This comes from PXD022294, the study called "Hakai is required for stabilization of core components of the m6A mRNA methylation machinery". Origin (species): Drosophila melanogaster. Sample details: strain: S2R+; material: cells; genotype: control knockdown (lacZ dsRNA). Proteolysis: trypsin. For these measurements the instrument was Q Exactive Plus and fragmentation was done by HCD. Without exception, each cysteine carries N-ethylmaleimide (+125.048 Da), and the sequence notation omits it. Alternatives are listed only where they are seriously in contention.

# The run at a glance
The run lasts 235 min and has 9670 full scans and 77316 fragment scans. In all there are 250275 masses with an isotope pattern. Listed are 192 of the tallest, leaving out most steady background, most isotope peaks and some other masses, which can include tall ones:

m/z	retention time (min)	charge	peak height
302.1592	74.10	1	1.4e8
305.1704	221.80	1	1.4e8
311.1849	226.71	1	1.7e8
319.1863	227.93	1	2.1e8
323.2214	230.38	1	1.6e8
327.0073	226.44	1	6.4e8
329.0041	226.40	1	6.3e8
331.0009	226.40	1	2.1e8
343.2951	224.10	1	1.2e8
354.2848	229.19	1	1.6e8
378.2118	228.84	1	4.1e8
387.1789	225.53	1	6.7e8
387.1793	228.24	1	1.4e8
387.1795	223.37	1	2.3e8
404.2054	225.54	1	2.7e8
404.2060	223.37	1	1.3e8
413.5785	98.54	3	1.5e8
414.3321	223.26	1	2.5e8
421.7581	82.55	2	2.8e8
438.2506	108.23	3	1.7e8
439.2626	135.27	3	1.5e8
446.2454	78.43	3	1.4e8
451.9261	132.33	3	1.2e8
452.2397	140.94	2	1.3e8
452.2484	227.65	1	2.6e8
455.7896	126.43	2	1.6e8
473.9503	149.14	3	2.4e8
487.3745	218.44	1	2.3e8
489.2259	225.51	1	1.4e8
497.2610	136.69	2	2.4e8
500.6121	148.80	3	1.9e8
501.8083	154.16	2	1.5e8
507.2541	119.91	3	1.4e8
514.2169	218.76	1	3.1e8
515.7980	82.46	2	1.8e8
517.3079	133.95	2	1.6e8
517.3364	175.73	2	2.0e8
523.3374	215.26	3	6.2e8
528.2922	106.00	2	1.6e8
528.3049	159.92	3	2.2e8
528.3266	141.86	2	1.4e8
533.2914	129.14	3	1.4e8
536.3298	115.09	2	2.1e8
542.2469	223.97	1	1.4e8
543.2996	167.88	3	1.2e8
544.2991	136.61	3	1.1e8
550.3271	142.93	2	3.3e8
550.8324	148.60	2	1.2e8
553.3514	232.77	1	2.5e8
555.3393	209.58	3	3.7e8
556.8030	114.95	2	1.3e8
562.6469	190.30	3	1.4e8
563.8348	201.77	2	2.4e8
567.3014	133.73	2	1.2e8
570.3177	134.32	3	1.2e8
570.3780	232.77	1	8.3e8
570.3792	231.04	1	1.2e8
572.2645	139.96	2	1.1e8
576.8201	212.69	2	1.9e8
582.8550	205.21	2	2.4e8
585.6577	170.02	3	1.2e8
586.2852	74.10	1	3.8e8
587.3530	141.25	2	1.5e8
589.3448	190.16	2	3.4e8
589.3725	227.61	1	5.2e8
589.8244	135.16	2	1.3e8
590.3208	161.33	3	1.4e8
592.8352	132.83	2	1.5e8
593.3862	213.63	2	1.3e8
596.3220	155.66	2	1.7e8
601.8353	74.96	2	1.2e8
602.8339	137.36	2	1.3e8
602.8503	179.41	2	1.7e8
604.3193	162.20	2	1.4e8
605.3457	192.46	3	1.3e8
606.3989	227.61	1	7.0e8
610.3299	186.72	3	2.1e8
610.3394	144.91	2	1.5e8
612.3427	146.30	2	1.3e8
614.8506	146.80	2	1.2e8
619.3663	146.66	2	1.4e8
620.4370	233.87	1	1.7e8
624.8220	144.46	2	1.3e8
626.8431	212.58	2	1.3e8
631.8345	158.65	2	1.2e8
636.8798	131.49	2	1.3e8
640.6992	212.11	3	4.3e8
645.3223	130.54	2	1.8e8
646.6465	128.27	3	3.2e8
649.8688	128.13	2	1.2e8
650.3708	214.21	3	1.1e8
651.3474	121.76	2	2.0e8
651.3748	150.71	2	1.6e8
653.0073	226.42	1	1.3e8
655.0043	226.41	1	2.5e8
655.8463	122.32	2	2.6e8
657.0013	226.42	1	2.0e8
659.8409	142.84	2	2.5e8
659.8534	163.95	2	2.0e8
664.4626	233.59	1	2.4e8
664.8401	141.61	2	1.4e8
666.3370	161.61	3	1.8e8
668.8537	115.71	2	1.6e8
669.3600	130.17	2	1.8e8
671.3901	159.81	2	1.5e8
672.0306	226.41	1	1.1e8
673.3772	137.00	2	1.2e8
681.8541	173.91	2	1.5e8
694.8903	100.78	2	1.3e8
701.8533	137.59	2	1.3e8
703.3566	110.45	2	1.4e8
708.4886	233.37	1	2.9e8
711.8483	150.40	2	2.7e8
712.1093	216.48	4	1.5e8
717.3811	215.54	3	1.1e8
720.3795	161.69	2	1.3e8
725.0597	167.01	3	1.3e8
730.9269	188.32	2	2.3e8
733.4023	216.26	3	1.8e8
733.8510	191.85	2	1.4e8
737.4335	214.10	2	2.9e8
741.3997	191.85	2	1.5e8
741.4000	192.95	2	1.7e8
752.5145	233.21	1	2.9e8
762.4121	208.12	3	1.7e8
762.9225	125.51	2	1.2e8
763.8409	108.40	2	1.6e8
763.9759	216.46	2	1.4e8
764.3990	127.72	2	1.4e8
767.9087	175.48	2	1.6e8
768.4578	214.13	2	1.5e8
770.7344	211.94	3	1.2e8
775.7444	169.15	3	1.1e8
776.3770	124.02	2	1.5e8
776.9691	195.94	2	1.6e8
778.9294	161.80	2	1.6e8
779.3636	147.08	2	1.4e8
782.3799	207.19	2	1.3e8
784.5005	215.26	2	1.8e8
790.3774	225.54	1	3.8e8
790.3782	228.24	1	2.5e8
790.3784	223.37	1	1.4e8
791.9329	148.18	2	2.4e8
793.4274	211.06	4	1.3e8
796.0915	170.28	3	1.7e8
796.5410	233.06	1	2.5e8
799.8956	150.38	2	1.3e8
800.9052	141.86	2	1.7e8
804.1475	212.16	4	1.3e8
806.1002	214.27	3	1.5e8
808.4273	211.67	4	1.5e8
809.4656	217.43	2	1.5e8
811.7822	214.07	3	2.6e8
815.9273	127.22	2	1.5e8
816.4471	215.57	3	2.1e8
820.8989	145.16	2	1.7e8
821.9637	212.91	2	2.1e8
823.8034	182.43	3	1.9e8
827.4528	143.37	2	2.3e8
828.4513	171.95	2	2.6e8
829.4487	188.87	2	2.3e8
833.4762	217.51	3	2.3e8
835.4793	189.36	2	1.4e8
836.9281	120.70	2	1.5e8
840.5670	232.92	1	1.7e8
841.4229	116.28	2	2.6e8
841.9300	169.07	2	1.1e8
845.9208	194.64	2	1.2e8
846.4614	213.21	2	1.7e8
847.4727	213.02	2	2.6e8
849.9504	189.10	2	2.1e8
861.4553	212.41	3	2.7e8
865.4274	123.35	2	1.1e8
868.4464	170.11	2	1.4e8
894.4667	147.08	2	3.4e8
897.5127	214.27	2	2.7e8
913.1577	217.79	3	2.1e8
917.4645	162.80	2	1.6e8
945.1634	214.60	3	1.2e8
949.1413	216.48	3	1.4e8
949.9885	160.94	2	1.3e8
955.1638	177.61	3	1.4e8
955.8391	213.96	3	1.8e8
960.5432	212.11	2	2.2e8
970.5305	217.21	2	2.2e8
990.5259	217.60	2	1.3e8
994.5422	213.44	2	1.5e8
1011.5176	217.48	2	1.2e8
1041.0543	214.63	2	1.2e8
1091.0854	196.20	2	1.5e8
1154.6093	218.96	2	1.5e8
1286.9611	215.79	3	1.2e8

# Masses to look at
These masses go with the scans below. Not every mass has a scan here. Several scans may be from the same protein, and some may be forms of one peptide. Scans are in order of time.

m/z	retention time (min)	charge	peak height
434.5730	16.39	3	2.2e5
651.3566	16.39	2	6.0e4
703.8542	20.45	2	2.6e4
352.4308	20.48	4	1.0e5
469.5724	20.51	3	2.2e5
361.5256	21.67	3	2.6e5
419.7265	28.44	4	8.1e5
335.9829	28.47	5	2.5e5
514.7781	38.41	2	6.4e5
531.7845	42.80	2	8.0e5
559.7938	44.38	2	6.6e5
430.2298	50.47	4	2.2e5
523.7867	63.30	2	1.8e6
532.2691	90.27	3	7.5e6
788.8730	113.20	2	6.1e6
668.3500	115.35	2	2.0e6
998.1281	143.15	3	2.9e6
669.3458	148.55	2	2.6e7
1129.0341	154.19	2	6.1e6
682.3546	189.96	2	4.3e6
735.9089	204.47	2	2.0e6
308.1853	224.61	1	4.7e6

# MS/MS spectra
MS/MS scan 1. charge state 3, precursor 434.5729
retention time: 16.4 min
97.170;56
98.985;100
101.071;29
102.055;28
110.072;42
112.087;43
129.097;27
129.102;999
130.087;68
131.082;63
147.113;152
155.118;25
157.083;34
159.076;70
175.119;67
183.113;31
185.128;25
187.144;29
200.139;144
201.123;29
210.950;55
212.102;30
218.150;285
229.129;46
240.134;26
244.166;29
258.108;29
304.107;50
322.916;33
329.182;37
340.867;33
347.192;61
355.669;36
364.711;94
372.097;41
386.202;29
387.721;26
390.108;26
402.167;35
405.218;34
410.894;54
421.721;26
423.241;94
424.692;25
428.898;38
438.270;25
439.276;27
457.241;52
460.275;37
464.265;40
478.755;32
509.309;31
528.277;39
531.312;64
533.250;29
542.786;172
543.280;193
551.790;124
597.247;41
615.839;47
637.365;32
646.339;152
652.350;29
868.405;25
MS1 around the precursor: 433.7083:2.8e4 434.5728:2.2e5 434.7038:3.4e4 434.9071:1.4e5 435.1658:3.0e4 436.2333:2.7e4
Call: AKQEAKDAIEAK
Probability: 0.99
Other candidates: none
Protein: Dynactin subunit 1 (DCTN1-p150, P13496)
Marked peaks: 101.07 -> Imm-Q | 102.06 -> Imm-E | 129.10 -> y1-H2O | 130.09 -> y1-NH3 | 147.11 -> y1 | 183.11 -> b2-NH3 | 185.13 -> internal AI | 200.14 -> b2 | 201.12 -> y2-NH3 | 218.15 -> y2 | 258.11 -> internal QE | 329.18 -> y3-H2O | 347.19 -> y3 | 386.20 -> b7^2 | 387.72 -> y7^2 | 410.89 -> y11^3 | 421.72 -> b8^2 | 423.24 -> y8^2 | 428.90 -> prec-NH3^3 | 457.24 -> b4 | 460.28 -> y4 | 478.76 -> y9-H2O^2 | 528.28 -> b5 | 531.31 -> y5 | 542.79 -> b10^2 | 543.28 -> y10-NH3^2 | 551.79 -> y10^2 | 615.84 -> y11^2 | 646.34 -> y6

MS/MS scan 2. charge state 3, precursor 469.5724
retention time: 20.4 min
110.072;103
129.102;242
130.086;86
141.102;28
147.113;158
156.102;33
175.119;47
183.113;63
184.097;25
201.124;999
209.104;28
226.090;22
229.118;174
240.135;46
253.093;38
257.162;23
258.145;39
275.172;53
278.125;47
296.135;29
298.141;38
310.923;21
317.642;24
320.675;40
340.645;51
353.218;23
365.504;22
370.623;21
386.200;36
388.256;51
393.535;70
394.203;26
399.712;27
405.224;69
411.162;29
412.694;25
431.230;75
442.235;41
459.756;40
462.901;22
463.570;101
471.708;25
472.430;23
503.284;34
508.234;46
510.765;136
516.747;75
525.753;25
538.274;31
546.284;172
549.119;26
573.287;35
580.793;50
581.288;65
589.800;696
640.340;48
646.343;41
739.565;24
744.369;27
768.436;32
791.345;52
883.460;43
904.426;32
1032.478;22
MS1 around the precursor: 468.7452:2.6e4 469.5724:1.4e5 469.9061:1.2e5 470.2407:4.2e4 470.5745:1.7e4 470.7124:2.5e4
Call: DLSAHDKHDIQK
Probability: 0.99
Other candidates: none
Protein: Dynactin subunit 1 (DCTN1-p150, P13496)
Marked peaks: 110.07 -> Imm-H | 129.10 -> y1-H2O | 130.09 -> y1-NH3 | 147.11 -> y1 | 201.12 -> a2 | 209.10 -> internal AH | 229.12 -> b2 | 253.09 -> internal HD | 257.16 -> y2-H2O | 258.15 -> y2-NH3 | 275.17 -> y2 | 278.13 -> internal SAH-H2O | 296.14 -> internal SAH | 298.14 -> b3-H2O | 320.68 -> y5^2 | 388.26 -> y3 | 393.54 -> y10^3 | 411.16 -> internal SAHD | 431.23 -> y11^3 | 442.24 -> y7^2 | 463.57 -> prec-H2O^3 | 503.28 -> y4 | 510.77 -> y8^2 | 546.28 -> y9^2 | 580.79 -> y10-H2O^2 | 581.29 -> y10-NH3^2 | 589.80 -> y10^2 | 640.34 -> y5 | 646.34 -> y11^2 | 768.44 -> y6 | 883.46 -> y7 | 904.43 -> b8

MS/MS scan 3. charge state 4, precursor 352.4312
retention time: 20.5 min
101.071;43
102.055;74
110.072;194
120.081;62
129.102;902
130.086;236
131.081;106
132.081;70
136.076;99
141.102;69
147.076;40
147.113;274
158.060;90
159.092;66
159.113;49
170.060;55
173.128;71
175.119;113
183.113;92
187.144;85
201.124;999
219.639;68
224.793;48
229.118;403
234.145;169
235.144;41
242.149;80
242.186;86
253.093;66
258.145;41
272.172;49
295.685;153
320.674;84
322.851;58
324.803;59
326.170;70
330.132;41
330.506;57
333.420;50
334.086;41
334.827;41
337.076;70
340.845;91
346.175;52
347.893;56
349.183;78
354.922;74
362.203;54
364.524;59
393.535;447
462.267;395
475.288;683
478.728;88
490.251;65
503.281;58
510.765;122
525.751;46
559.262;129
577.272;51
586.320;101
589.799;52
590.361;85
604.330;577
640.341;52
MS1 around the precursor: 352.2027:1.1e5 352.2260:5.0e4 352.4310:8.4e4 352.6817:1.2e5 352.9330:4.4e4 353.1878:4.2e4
Same neutral mass as scan 2, in a different charge state and at about the same time. Recurring here: scan 2's b2, y1, y4, y5, y5^2, y8^2, y10^2 and y10^3.
Call: DLSAHDKHDIQK
Probability: 0.99
Other candidates: none
Protein: Dynactin subunit 1 (DCTN1-p150, P13496)
Marked peaks: 101.07 -> Imm-Q | 110.07 -> Imm-H | 129.10 -> y1-H2O | 130.09 -> y1-NH3 | 147.11 -> y1 | 201.12 -> a2 | 229.12 -> b2 | 258.15 -> y2-NH3 | 320.67 -> y5^2 | 340.85 -> y8^3 | 364.52 -> y9^3 | 393.54 -> y10^3 | 503.28 -> y4 | 510.77 -> y8^2 | 589.80 -> y10^2 | 640.34 -> y5

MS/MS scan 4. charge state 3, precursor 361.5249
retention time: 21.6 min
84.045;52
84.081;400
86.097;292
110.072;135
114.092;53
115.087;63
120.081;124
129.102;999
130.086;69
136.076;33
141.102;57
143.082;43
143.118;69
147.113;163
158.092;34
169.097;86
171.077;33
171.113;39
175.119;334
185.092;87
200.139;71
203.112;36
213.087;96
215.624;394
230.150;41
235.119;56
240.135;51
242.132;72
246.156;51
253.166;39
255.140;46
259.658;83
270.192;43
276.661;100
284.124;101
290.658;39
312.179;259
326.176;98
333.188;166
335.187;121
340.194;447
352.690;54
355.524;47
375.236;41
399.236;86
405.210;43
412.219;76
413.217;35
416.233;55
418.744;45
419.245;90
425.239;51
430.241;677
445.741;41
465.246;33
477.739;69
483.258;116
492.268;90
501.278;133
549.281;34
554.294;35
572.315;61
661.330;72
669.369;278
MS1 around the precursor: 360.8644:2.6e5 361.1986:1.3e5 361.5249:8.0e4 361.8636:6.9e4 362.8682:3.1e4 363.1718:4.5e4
Call: LREFDKM(ox)K
Probability: 0.90
Other candidates: none
Protein: Dynactin subunit 1 (DCTN1-p150, P13496)
Marked peaks: 84.05 -> Imm-E-H2O | 84.08 -> Imm-K-NH3 | 86.10 -> Imm-L/I | 120.08 -> Imm-F | 129.10 -> y1-H2O | 130.09 -> y1-NH3 | 147.11 -> y1 | 203.11 -> y3-NH3^2 | 230.15 -> y2-CH4SO | 253.17 -> b2-NH3 | 270.19 -> b2 | 340.19 -> prec-CH4SO^3 | 355.52 -> prec-H2O^3 | 399.24 -> b3 | 405.21 -> y3-NH3 | 661.33 -> b5

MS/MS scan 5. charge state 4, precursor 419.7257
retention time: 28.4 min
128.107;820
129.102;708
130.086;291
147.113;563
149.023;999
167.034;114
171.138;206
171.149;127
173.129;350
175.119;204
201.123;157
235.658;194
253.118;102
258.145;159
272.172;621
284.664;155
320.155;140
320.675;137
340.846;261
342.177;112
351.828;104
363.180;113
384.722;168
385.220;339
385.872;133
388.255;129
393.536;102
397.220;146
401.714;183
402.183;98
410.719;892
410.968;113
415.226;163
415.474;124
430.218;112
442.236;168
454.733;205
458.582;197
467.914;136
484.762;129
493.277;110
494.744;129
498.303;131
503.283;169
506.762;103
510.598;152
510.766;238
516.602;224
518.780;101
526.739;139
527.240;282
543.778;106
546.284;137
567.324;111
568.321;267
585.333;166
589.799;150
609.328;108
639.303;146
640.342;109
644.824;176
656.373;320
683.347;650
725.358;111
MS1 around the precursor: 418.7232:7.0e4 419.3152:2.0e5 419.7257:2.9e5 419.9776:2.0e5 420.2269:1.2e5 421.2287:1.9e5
Against scan 3, the neutral mass is about 269.18 Da heavier. Recurring here: that scan's y1, y4, y5, y5^2, y8^2, y8^3, y10^2 and y10^3. Shifted by that mass: that scan's b2 to 498.30 (b4 here).
Call: LRDLSAHDKHDIQK
Probability: 0.99
Other candidates: none
Protein: Dynactin subunit 1 (DCTN1-p150, P13496)
Marked peaks: 129.10 -> y1-H2O | 130.09 -> y1-NH3 | 147.11 -> y1 | 258.15 -> y2-NH3 | 320.68 -> y5^2 | 340.85 -> y8^3 | 384.72 -> y6^2 | 385.22 -> b3 | 388.26 -> y3 | 393.54 -> y10^3 | 397.22 -> b7^2 | 415.23 -> prec-H2O^4 | 415.47 -> prec-NH3^4 | 430.22 -> b11^3 | 442.24 -> y7^2 | 454.73 -> b8^2 | 467.91 -> b12^3 | 498.30 -> b4 | 503.28 -> y4 | 510.60 -> b13^3 | 510.77 -> y8^2 | 518.78 -> b9^2 | 546.28 -> y9^2 | 567.32 -> b5-H2O | 585.33 -> b5 | 589.80 -> y10^2 | 640.34 -> y5 | 644.82 -> b11^2 | 656.37 -> b6

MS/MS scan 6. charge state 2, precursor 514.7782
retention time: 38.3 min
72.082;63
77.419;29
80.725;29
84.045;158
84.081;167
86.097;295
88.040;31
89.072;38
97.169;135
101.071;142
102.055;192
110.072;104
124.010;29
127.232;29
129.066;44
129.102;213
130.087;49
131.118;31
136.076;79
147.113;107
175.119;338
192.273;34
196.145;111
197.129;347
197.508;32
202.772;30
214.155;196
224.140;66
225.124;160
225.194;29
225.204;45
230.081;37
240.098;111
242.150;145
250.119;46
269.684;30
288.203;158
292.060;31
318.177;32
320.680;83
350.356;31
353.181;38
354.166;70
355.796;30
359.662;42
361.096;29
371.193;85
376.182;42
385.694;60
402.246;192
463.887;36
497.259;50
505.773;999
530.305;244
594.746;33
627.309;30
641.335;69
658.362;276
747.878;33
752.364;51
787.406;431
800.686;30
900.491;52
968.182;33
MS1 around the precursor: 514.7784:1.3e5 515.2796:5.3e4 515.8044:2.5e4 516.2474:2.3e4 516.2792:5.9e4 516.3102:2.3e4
Call: QLEQQNIR
Probability: 0.99
Other candidates: none
Protein: Dynactin subunit 1 (DCTN1-p150, P13496)
Marked peaks: 84.05 -> Imm-E-H2O | 86.10 -> Imm-L/I | 101.07 -> a1 | 102.06 -> Imm-E | 175.12 -> y1 | 214.16 -> a2 | 224.14 -> b2-H2O | 225.12 -> b2-NH3 | 242.15 -> b2 | 288.20 -> y2 | 353.18 -> b3-H2O | 354.17 -> b3-NH3 | 371.19 -> b3 | 385.69 -> y6-NH3^2 | 402.25 -> y3 | 505.77 -> prec-H2O^2 | 530.31 -> y4 | 627.31 -> b5 | 641.34 -> y5-NH3 | 658.36 -> y5 | 787.41 -> y6 | 900.49 -> y7

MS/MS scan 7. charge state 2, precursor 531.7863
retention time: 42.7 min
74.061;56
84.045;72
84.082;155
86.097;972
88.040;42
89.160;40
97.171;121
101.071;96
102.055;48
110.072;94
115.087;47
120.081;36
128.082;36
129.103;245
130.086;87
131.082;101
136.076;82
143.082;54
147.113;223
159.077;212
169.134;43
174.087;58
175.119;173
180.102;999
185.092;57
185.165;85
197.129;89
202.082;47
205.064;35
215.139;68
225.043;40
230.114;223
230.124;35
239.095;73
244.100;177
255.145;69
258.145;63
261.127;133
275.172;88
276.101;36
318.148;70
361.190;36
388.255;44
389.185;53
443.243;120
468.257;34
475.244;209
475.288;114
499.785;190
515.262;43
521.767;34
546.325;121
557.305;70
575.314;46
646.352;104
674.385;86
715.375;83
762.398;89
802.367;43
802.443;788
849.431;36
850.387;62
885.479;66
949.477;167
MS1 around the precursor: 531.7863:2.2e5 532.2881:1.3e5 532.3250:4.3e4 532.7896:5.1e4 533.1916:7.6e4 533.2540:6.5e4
Call: IM(ox)GAQASLQK
Probability: 0.99
Other candidates: none
Protein: Dynactin subunit 1 (DCTN1-p150, P13496)
Marked peaks: 84.05 -> Imm-Q-NH3 | 84.08 -> Imm-K-NH3 | 86.10 -> Imm-L/I | 101.07 -> Imm-Q | 129.10 -> y1-H2O | 130.09 -> y1-NH3 | 147.11 -> y1 | 197.13 -> b2-CH4SO | 258.15 -> y2-NH3 | 261.13 -> b2 | 275.17 -> y2 | 276.10 -> internal M(ox)GA | 318.15 -> b3 | 361.19 -> a4 | 388.26 -> y3 | 389.19 -> b4 | 443.24 -> y9-CH4SO^2 | 475.24 -> y9^2 | 475.29 -> y4 | 499.79 -> prec-CH4SO^2 | 546.33 -> y5 | 674.39 -> y6 | 802.44 -> y8 | 885.48 -> y9-CH4SO | 949.48 -> y9

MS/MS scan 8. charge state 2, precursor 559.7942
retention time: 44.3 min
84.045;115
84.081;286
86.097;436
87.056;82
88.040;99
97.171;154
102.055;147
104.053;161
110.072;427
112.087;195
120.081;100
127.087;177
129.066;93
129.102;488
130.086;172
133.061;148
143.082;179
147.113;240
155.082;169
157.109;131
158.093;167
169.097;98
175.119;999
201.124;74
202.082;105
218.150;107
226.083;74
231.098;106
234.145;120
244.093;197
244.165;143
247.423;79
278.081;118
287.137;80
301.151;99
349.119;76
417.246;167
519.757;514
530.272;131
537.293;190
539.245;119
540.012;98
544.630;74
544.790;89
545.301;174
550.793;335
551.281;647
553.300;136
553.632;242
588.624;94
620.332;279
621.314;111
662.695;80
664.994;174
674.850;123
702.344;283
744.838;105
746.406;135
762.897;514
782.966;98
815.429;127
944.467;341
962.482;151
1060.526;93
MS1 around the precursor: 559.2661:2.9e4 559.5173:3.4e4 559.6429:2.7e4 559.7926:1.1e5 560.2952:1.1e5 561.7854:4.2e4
Call: RSEVTELER
Probability: 0.80
Other candidates: other, 0.20
Protein: Dynactin subunit 1 (DCTN1-p150, P13496), if the peptide is right
Marked peaks: 84.05 -> Imm-E-H2O | 86.10 -> Imm-L/I | 102.06 -> Imm-E | 112.09 -> Imm-R-NH3 | 157.11 -> y1-H2O | 158.09 -> y1-NH3 | 175.12 -> y1 | 287.14 -> y2-NH3 | 417.25 -> y3 | 550.79 -> prec-H2O^2 | 551.28 -> prec-NH3^2 | 702.34 -> b6 | 746.41 -> y6 | 815.43 -> b7 | 944.47 -> b8 | 962.48 -> y8

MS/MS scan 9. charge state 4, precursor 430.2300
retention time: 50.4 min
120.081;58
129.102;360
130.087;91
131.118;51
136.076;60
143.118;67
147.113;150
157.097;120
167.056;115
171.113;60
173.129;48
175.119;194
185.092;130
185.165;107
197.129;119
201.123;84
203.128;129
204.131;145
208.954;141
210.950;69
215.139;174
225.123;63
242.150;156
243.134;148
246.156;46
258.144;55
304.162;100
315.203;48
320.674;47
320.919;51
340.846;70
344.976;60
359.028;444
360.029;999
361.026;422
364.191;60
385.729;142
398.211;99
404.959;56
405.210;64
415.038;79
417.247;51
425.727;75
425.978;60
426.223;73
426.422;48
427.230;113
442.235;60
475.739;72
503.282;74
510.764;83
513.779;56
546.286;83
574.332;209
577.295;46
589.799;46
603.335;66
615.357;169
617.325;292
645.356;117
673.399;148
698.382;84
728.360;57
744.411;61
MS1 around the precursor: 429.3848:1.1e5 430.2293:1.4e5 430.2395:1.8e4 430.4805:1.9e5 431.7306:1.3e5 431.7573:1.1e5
Call: (ac)-LRDLSAHDKHDIQK
Probability: 0.30
Other candidates: other, 0.70
Protein: Dynactin subunit 1 (DCTN1-p150, P13496), if the peptide is right
Marked peaks: 129.10 -> y1-H2O | 130.09 -> y1-NH3 | 147.11 -> y1 | 258.14 -> y2-NH3 | 320.67 -> y5^2 | 340.85 -> y8^3 | 425.73 -> prec-H2O^4 | 425.98 -> prec-H2O^4 13C | 427.23 -> b3 | 442.24 -> y7^2 | 475.74 -> b8^2 | 503.28 -> y4 | 510.76 -> y8^2 | 546.29 -> y9^2 | 589.80 -> y10^2 | 698.38 -> b6

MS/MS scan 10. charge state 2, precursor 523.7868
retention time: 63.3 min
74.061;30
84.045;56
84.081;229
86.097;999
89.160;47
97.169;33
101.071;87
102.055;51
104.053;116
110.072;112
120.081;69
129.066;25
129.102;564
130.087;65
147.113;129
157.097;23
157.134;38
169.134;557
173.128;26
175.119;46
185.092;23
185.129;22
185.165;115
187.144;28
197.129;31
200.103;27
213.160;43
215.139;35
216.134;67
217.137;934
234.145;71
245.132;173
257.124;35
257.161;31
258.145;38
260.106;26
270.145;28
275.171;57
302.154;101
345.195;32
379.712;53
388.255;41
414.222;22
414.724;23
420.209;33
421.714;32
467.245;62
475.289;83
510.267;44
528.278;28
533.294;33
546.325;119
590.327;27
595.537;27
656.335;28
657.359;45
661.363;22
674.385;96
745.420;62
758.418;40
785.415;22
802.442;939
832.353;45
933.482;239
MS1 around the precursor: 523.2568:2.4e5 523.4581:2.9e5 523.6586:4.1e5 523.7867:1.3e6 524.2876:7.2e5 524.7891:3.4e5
Relative to scan 7, the neutral mass is about 16.00 Da lighter. Recurring here: scan 7's y1, y2, y3, y4, y5, y6 and y8. Shifted by that mass, divided by the ion's charge: that scan's b2 to 245.13, b3 to 302.15, y9 to 933.48, y9^2 to 467.25.
Call: IMGAQASLQK
Probability: 0.99
Other candidates: none
Protein: Dynactin subunit 1 (DCTN1-p150, P13496)
Marked peaks: 84.05 -> Imm-Q-NH3 | 84.08 -> Imm-K-NH3 | 86.10 -> Imm-L/I | 101.07 -> Imm-Q | 104.05 -> Imm-M | 129.07 -> internal GA | 129.10 -> y1-H2O | 130.09 -> y1-NH3 | 147.11 -> y1 | 200.10 -> internal AQ | 217.14 -> a2 | 245.13 -> b2 | 257.12 -> internal GAQ | 257.16 -> y2-H2O | 258.15 -> y2-NH3 | 260.11 -> internal MGA | 275.17 -> y2 | 302.15 -> b3 | 388.26 -> y3 | 467.25 -> y9^2 | 475.29 -> y4 | 546.33 -> y5 | 657.36 -> y6-NH3 | 674.39 -> y6 | 745.42 -> y7 | 785.42 -> y8-NH3 | 802.44 -> y8 | 933.48 -> y9

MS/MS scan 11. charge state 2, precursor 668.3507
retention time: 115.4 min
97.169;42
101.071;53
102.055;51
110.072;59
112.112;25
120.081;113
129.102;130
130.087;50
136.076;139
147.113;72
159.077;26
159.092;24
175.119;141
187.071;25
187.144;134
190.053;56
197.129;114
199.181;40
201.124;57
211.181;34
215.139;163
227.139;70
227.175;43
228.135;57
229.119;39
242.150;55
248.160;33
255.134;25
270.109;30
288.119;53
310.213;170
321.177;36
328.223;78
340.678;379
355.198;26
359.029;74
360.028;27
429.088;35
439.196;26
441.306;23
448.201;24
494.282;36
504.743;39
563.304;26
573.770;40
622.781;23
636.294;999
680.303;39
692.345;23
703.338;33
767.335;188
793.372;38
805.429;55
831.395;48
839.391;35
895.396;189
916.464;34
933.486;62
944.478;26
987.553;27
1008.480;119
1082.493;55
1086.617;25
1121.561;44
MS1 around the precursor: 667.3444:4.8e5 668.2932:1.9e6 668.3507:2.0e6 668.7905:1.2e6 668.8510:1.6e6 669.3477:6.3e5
Call: ADTLQLELESSK selected as M+2
Probability: 0.90
Other candidates: none
Protein: Dynactin subunit 1 (DCTN1-p150, P13496)
Marked peaks: 101.07 -> Imm-Q | 102.06 -> Imm-E | 129.10 -> y1-H2O | 130.09 -> y1-NH3 | 147.11 -> y1 | 159.08 -> a2 | 187.07 -> b2 | 270.11 -> b3-H2O | 288.12 -> b3 | 321.18 -> y3 | 563.30 -> y5 | 692.35 -> y6 | 805.43 -> y7 | 916.46 -> y8-NH3 | 933.49 -> y8

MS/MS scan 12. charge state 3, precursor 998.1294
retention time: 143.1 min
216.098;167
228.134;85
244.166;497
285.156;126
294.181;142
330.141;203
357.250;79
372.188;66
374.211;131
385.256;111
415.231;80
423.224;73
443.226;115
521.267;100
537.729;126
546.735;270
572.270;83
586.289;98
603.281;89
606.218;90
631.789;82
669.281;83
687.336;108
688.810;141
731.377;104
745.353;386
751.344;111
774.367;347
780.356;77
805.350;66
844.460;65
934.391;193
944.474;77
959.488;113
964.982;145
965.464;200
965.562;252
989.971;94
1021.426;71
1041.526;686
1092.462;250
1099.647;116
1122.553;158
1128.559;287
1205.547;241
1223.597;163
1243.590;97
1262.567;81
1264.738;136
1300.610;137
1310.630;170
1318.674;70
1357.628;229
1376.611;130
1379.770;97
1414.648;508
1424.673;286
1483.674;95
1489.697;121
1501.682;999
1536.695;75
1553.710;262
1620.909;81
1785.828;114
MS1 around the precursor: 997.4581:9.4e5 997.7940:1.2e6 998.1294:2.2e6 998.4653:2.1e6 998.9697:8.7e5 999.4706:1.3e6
Call: SEM(ox)QNKAESAIGNISGGGDSPGLSTYEFK selected as M+2
Probability: 0.99
Other candidates: none
Protein: Dynactin subunit 1 (DCTN1-p150, P13496)
Marked peaks: 228.13 -> internal NI | 285.16 -> internal IGN | 294.18 -> y2 | 372.19 -> internal GNIS | 423.22 -> y3 | 443.23 -> internal NKAE | 521.27 -> y9^2 | 537.73 -> b10-H2O^2 | 546.74 -> b10^2 | 586.29 -> y4 | 603.28 -> b11^2 | 606.22 -> b5 | 631.79 -> b12^2 | 687.34 -> y5 | 688.81 -> b13^2 | 745.35 -> b14^2 | 751.34 -> y15^2 | 774.37 -> y6 | 780.36 -> b15-NH3^2 | 805.35 -> b7 | 934.39 -> b8 | 944.47 -> y8 | 1021.43 -> b9 | 1041.53 -> y9 | 1092.46 -> b10 | 1128.56 -> y10 | 1205.55 -> b11 | 1243.59 -> y11 | 1262.57 -> b12 | 1300.61 -> y12 | 1357.63 -> y13 | 1376.61 -> b13 | 1414.65 -> y14 | 1483.67 -> y15-H2O | 1489.70 -> b14 | 1501.68 -> y15 | 1785.83 -> y18

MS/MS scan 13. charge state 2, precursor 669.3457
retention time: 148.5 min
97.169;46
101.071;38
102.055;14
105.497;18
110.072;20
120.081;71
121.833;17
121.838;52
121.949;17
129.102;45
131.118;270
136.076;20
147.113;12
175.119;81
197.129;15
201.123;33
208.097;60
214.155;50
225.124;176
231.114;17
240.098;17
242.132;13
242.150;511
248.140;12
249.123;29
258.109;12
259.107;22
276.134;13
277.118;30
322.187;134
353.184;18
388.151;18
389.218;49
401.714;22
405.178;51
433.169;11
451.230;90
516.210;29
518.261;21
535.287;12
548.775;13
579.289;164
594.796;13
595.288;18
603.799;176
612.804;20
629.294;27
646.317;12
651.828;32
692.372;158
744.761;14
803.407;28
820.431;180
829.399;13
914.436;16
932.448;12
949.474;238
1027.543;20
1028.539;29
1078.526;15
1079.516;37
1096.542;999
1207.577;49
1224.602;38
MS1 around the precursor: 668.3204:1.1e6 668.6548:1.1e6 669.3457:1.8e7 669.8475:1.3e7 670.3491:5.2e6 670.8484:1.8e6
Call: IQFEQLQEFR
Probability: 0.99
Other candidates: none
Protein: Dynactin subunit 1 (DCTN1-p150, P13496)
Marked peaks: 101.07 -> Imm-Q | 102.06 -> Imm-E | 120.08 -> Imm-F | 175.12 -> y1 | 214.16 -> a2 | 225.12 -> b2-NH3 | 240.10 -> internal EQ-H2O | 242.15 -> b2 | 248.14 -> internal QF-CO | 249.12 -> internal FE-CO | 258.11 -> internal EQ | 259.11 -> internal FE-H2O | 276.13 -> internal QF | 277.12 -> internal FE | 322.19 -> y2 | 389.22 -> b3 | 401.71 -> y6-H2O^2 | 405.18 -> internal QFE | 451.23 -> y3 | 518.26 -> b4 | 548.78 -> y8^2 | 579.29 -> y4 | 603.80 -> y9-H2O^2 | 612.80 -> y9^2 | 629.29 -> b5-NH3 | 646.32 -> b5 | 692.37 -> y5 | 803.41 -> y6-NH3 | 820.43 -> y6 | 932.45 -> y7-NH3 | 949.47 -> y7 | 1078.53 -> y8-H2O | 1079.52 -> y8-NH3 | 1096.54 -> y8 | 1207.58 -> y9-NH3 | 1224.60 -> y9

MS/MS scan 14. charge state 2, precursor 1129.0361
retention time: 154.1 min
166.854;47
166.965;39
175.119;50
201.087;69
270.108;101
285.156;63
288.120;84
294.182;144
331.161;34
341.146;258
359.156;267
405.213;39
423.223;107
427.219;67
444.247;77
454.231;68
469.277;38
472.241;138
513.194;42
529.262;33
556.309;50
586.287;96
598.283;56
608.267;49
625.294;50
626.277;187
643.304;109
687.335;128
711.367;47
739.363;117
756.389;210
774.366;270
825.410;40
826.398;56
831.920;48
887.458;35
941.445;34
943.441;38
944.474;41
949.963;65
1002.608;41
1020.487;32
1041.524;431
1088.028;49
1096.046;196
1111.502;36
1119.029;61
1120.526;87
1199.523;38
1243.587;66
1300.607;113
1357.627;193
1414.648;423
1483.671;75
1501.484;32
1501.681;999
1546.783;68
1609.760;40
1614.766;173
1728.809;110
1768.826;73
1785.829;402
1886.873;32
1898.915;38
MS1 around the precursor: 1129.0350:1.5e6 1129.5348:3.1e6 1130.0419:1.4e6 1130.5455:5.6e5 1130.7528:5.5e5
Call: AESAIGNISGGGDSPGLSTYEFK
Probability: 0.99
Other candidates: none
Protein: Dynactin subunit 1 (DCTN1-p150, P13496)
Marked peaks: 201.09 -> b2 | 270.11 -> b3-H2O | 285.16 -> internal IGN | 288.12 -> b3 | 294.18 -> y2 | 331.16 -> a4 | 341.15 -> b4-H2O | 359.16 -> b4 | 405.21 -> y3-H2O | 423.22 -> y3 | 444.25 -> a5 | 454.23 -> b5-H2O | 472.24 -> b5 | 529.26 -> b6 | 586.29 -> y4 | 625.29 -> b7-H2O | 626.28 -> b7-NH3 | 643.30 -> b7 | 687.34 -> y5 | 739.36 -> b8-NH3 | 756.39 -> b8 | 774.37 -> y6 | 825.41 -> b9-H2O | 826.40 -> b9-NH3 | 887.46 -> y7 | 941.45 -> y19-NH3^2 | 944.47 -> y8 | 949.96 -> y19^2 | 1020.49 -> y21-NH3^2 | 1041.52 -> y9 | 1111.50 -> b13-H2O | 1120.53 -> prec-NH3^2 | 1199.52 -> b14-NH3 | 1243.59 -> y11 | 1300.61 -> y12 | 1357.63 -> y13 | 1414.65 -> y14 | 1483.67 -> y15-H2O | 1501.68 -> y15 | 1614.77 -> y16 | 1728.81 -> y17 | 1785.83 -> y18 | 1898.92 -> y19

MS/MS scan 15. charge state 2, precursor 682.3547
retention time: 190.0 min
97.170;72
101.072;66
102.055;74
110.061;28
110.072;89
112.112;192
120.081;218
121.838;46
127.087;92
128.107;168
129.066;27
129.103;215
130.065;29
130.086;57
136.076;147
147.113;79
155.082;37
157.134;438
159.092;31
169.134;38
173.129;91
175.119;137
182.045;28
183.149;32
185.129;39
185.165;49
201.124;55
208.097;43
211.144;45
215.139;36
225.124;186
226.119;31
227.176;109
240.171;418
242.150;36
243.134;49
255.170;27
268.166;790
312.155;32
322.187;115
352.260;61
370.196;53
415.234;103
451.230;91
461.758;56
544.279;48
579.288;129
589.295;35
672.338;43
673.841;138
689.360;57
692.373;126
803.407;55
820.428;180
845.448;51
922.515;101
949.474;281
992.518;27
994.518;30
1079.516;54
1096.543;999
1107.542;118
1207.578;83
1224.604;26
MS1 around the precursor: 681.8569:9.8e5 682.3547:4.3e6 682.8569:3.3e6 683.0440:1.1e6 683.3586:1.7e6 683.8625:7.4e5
Compared with scan 13, the neutral mass is about 26.02 Da heavier. Recurring here: that scan's y2, y3, y4, y5, y6, y7, y8 and y9. Shifted by that mass: that scan's b2 to 268.17, b3 to 415.23, b4 to 544.28, b5 to 672.34.
Call: (+26)-IQFEQLQEFR
Probability: 0.85
Other candidates: other, 0.15
Protein: Dynactin subunit 1 (DCTN1-p150, P13496)
Marked peaks: 101.07 -> Imm-Q | 102.06 -> Imm-E | 112.11 -> a1 | 120.08 -> Imm-F | 175.12 -> y1 | 240.17 -> a2 | 242.15 -> internal QL | 268.17 -> b2 | 322.19 -> y2 | 415.23 -> b3 | 451.23 -> y3 | 544.28 -> b4 | 579.29 -> y4 | 672.34 -> b5 | 673.84 -> prec-NH3^2 | 692.37 -> y5 | 803.41 -> y6-NH3 | 820.43 -> y6 | 949.47 -> y7 | 1079.52 -> y8-NH3 | 1096.54 -> y8 | 1207.58 -> y9-NH3 | 1224.60 -> y9

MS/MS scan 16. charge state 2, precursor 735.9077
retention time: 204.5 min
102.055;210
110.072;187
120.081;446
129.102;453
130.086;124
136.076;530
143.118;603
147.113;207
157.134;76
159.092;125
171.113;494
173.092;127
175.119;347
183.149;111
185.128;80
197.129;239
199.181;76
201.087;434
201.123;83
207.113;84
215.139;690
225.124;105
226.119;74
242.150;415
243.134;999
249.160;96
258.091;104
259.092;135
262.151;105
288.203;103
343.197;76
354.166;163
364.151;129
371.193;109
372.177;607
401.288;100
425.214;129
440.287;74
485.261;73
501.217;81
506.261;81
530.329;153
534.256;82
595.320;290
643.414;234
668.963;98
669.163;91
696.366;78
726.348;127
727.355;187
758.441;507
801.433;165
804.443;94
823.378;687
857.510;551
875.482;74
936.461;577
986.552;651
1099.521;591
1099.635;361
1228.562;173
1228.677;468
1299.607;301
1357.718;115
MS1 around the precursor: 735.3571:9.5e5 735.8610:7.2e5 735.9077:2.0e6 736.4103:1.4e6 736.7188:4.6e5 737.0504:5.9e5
Call: IEELEVDLELLR
Probability: 0.99
Other candidates: none
Protein: Dynactin subunit 1 (DCTN1-p150, P13496)
Marked peaks: 102.06 -> Imm-E | 175.12 -> y1 | 215.14 -> a2 | 225.12 -> b2-H2O | 243.13 -> b2 | 288.20 -> y2 | 354.17 -> b3-H2O | 372.18 -> b3 | 401.29 -> y3 | 485.26 -> b4 | 501.22 -> internal EELE | 530.33 -> y4 | 643.41 -> y5 | 758.44 -> y6 | 857.51 -> y7 | 986.55 -> y8 | 1099.64 -> y9 | 1228.68 -> y10 | 1357.72 -> y11

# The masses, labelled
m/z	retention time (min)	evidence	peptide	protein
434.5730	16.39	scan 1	AKQEAKDAIEAK	DCTN1-p150
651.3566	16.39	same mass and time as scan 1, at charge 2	AKQEAKDAIEAK	DCTN1-p150
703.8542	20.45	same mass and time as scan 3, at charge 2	DLSAHDKHDIQK	DCTN1-p150
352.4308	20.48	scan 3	DLSAHDKHDIQK	DCTN1-p150
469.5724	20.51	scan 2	DLSAHDKHDIQK	DCTN1-p150
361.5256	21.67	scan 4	LREFDKM(ox)K	DCTN1-p150
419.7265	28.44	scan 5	LRDLSAHDKHDIQK	DCTN1-p150
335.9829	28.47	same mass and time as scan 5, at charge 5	LRDLSAHDKHDIQK	DCTN1-p150
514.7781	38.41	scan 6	QLEQQNIR	DCTN1-p150
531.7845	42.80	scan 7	IM(ox)GAQASLQK	DCTN1-p150
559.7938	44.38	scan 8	RSEVTELER (uncertain)	DCTN1-p150, if the peptide is right
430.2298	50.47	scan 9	(ac)-LRDLSAHDKHDIQK (only a guess)	DCTN1-p150, if the peptide is right
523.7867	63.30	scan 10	IMGAQASLQK	DCTN1-p150
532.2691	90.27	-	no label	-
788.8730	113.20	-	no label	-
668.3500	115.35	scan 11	ADTLQLELESSK selected as M+2	DCTN1-p150
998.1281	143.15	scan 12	SEM(ox)QNKAESAIGNISGGGDSPGLSTYEFK selected as M+2	DCTN1-p150
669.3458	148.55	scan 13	IQFEQLQEFR	DCTN1-p150
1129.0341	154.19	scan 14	AESAIGNISGGGDSPGLSTYEFK	DCTN1-p150
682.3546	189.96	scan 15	(+26)-IQFEQLQEFR	DCTN1-p150
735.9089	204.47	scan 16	IEELEVDLELLR	DCTN1-p150
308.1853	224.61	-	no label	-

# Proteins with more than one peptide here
- Scans 1, 2, 3, 4, 5, 6, 7, 10, 11, 12, 13, 14, 15 and 16: 11 peptides of Dynactin subunit 1 (DCTN1-p150, P13496). These scans cover residues 257-274, 277-286, 291-302, 330-341, 344-392 and 400-413 of its 1265 residues. Scans 8 and 9 may belong here too.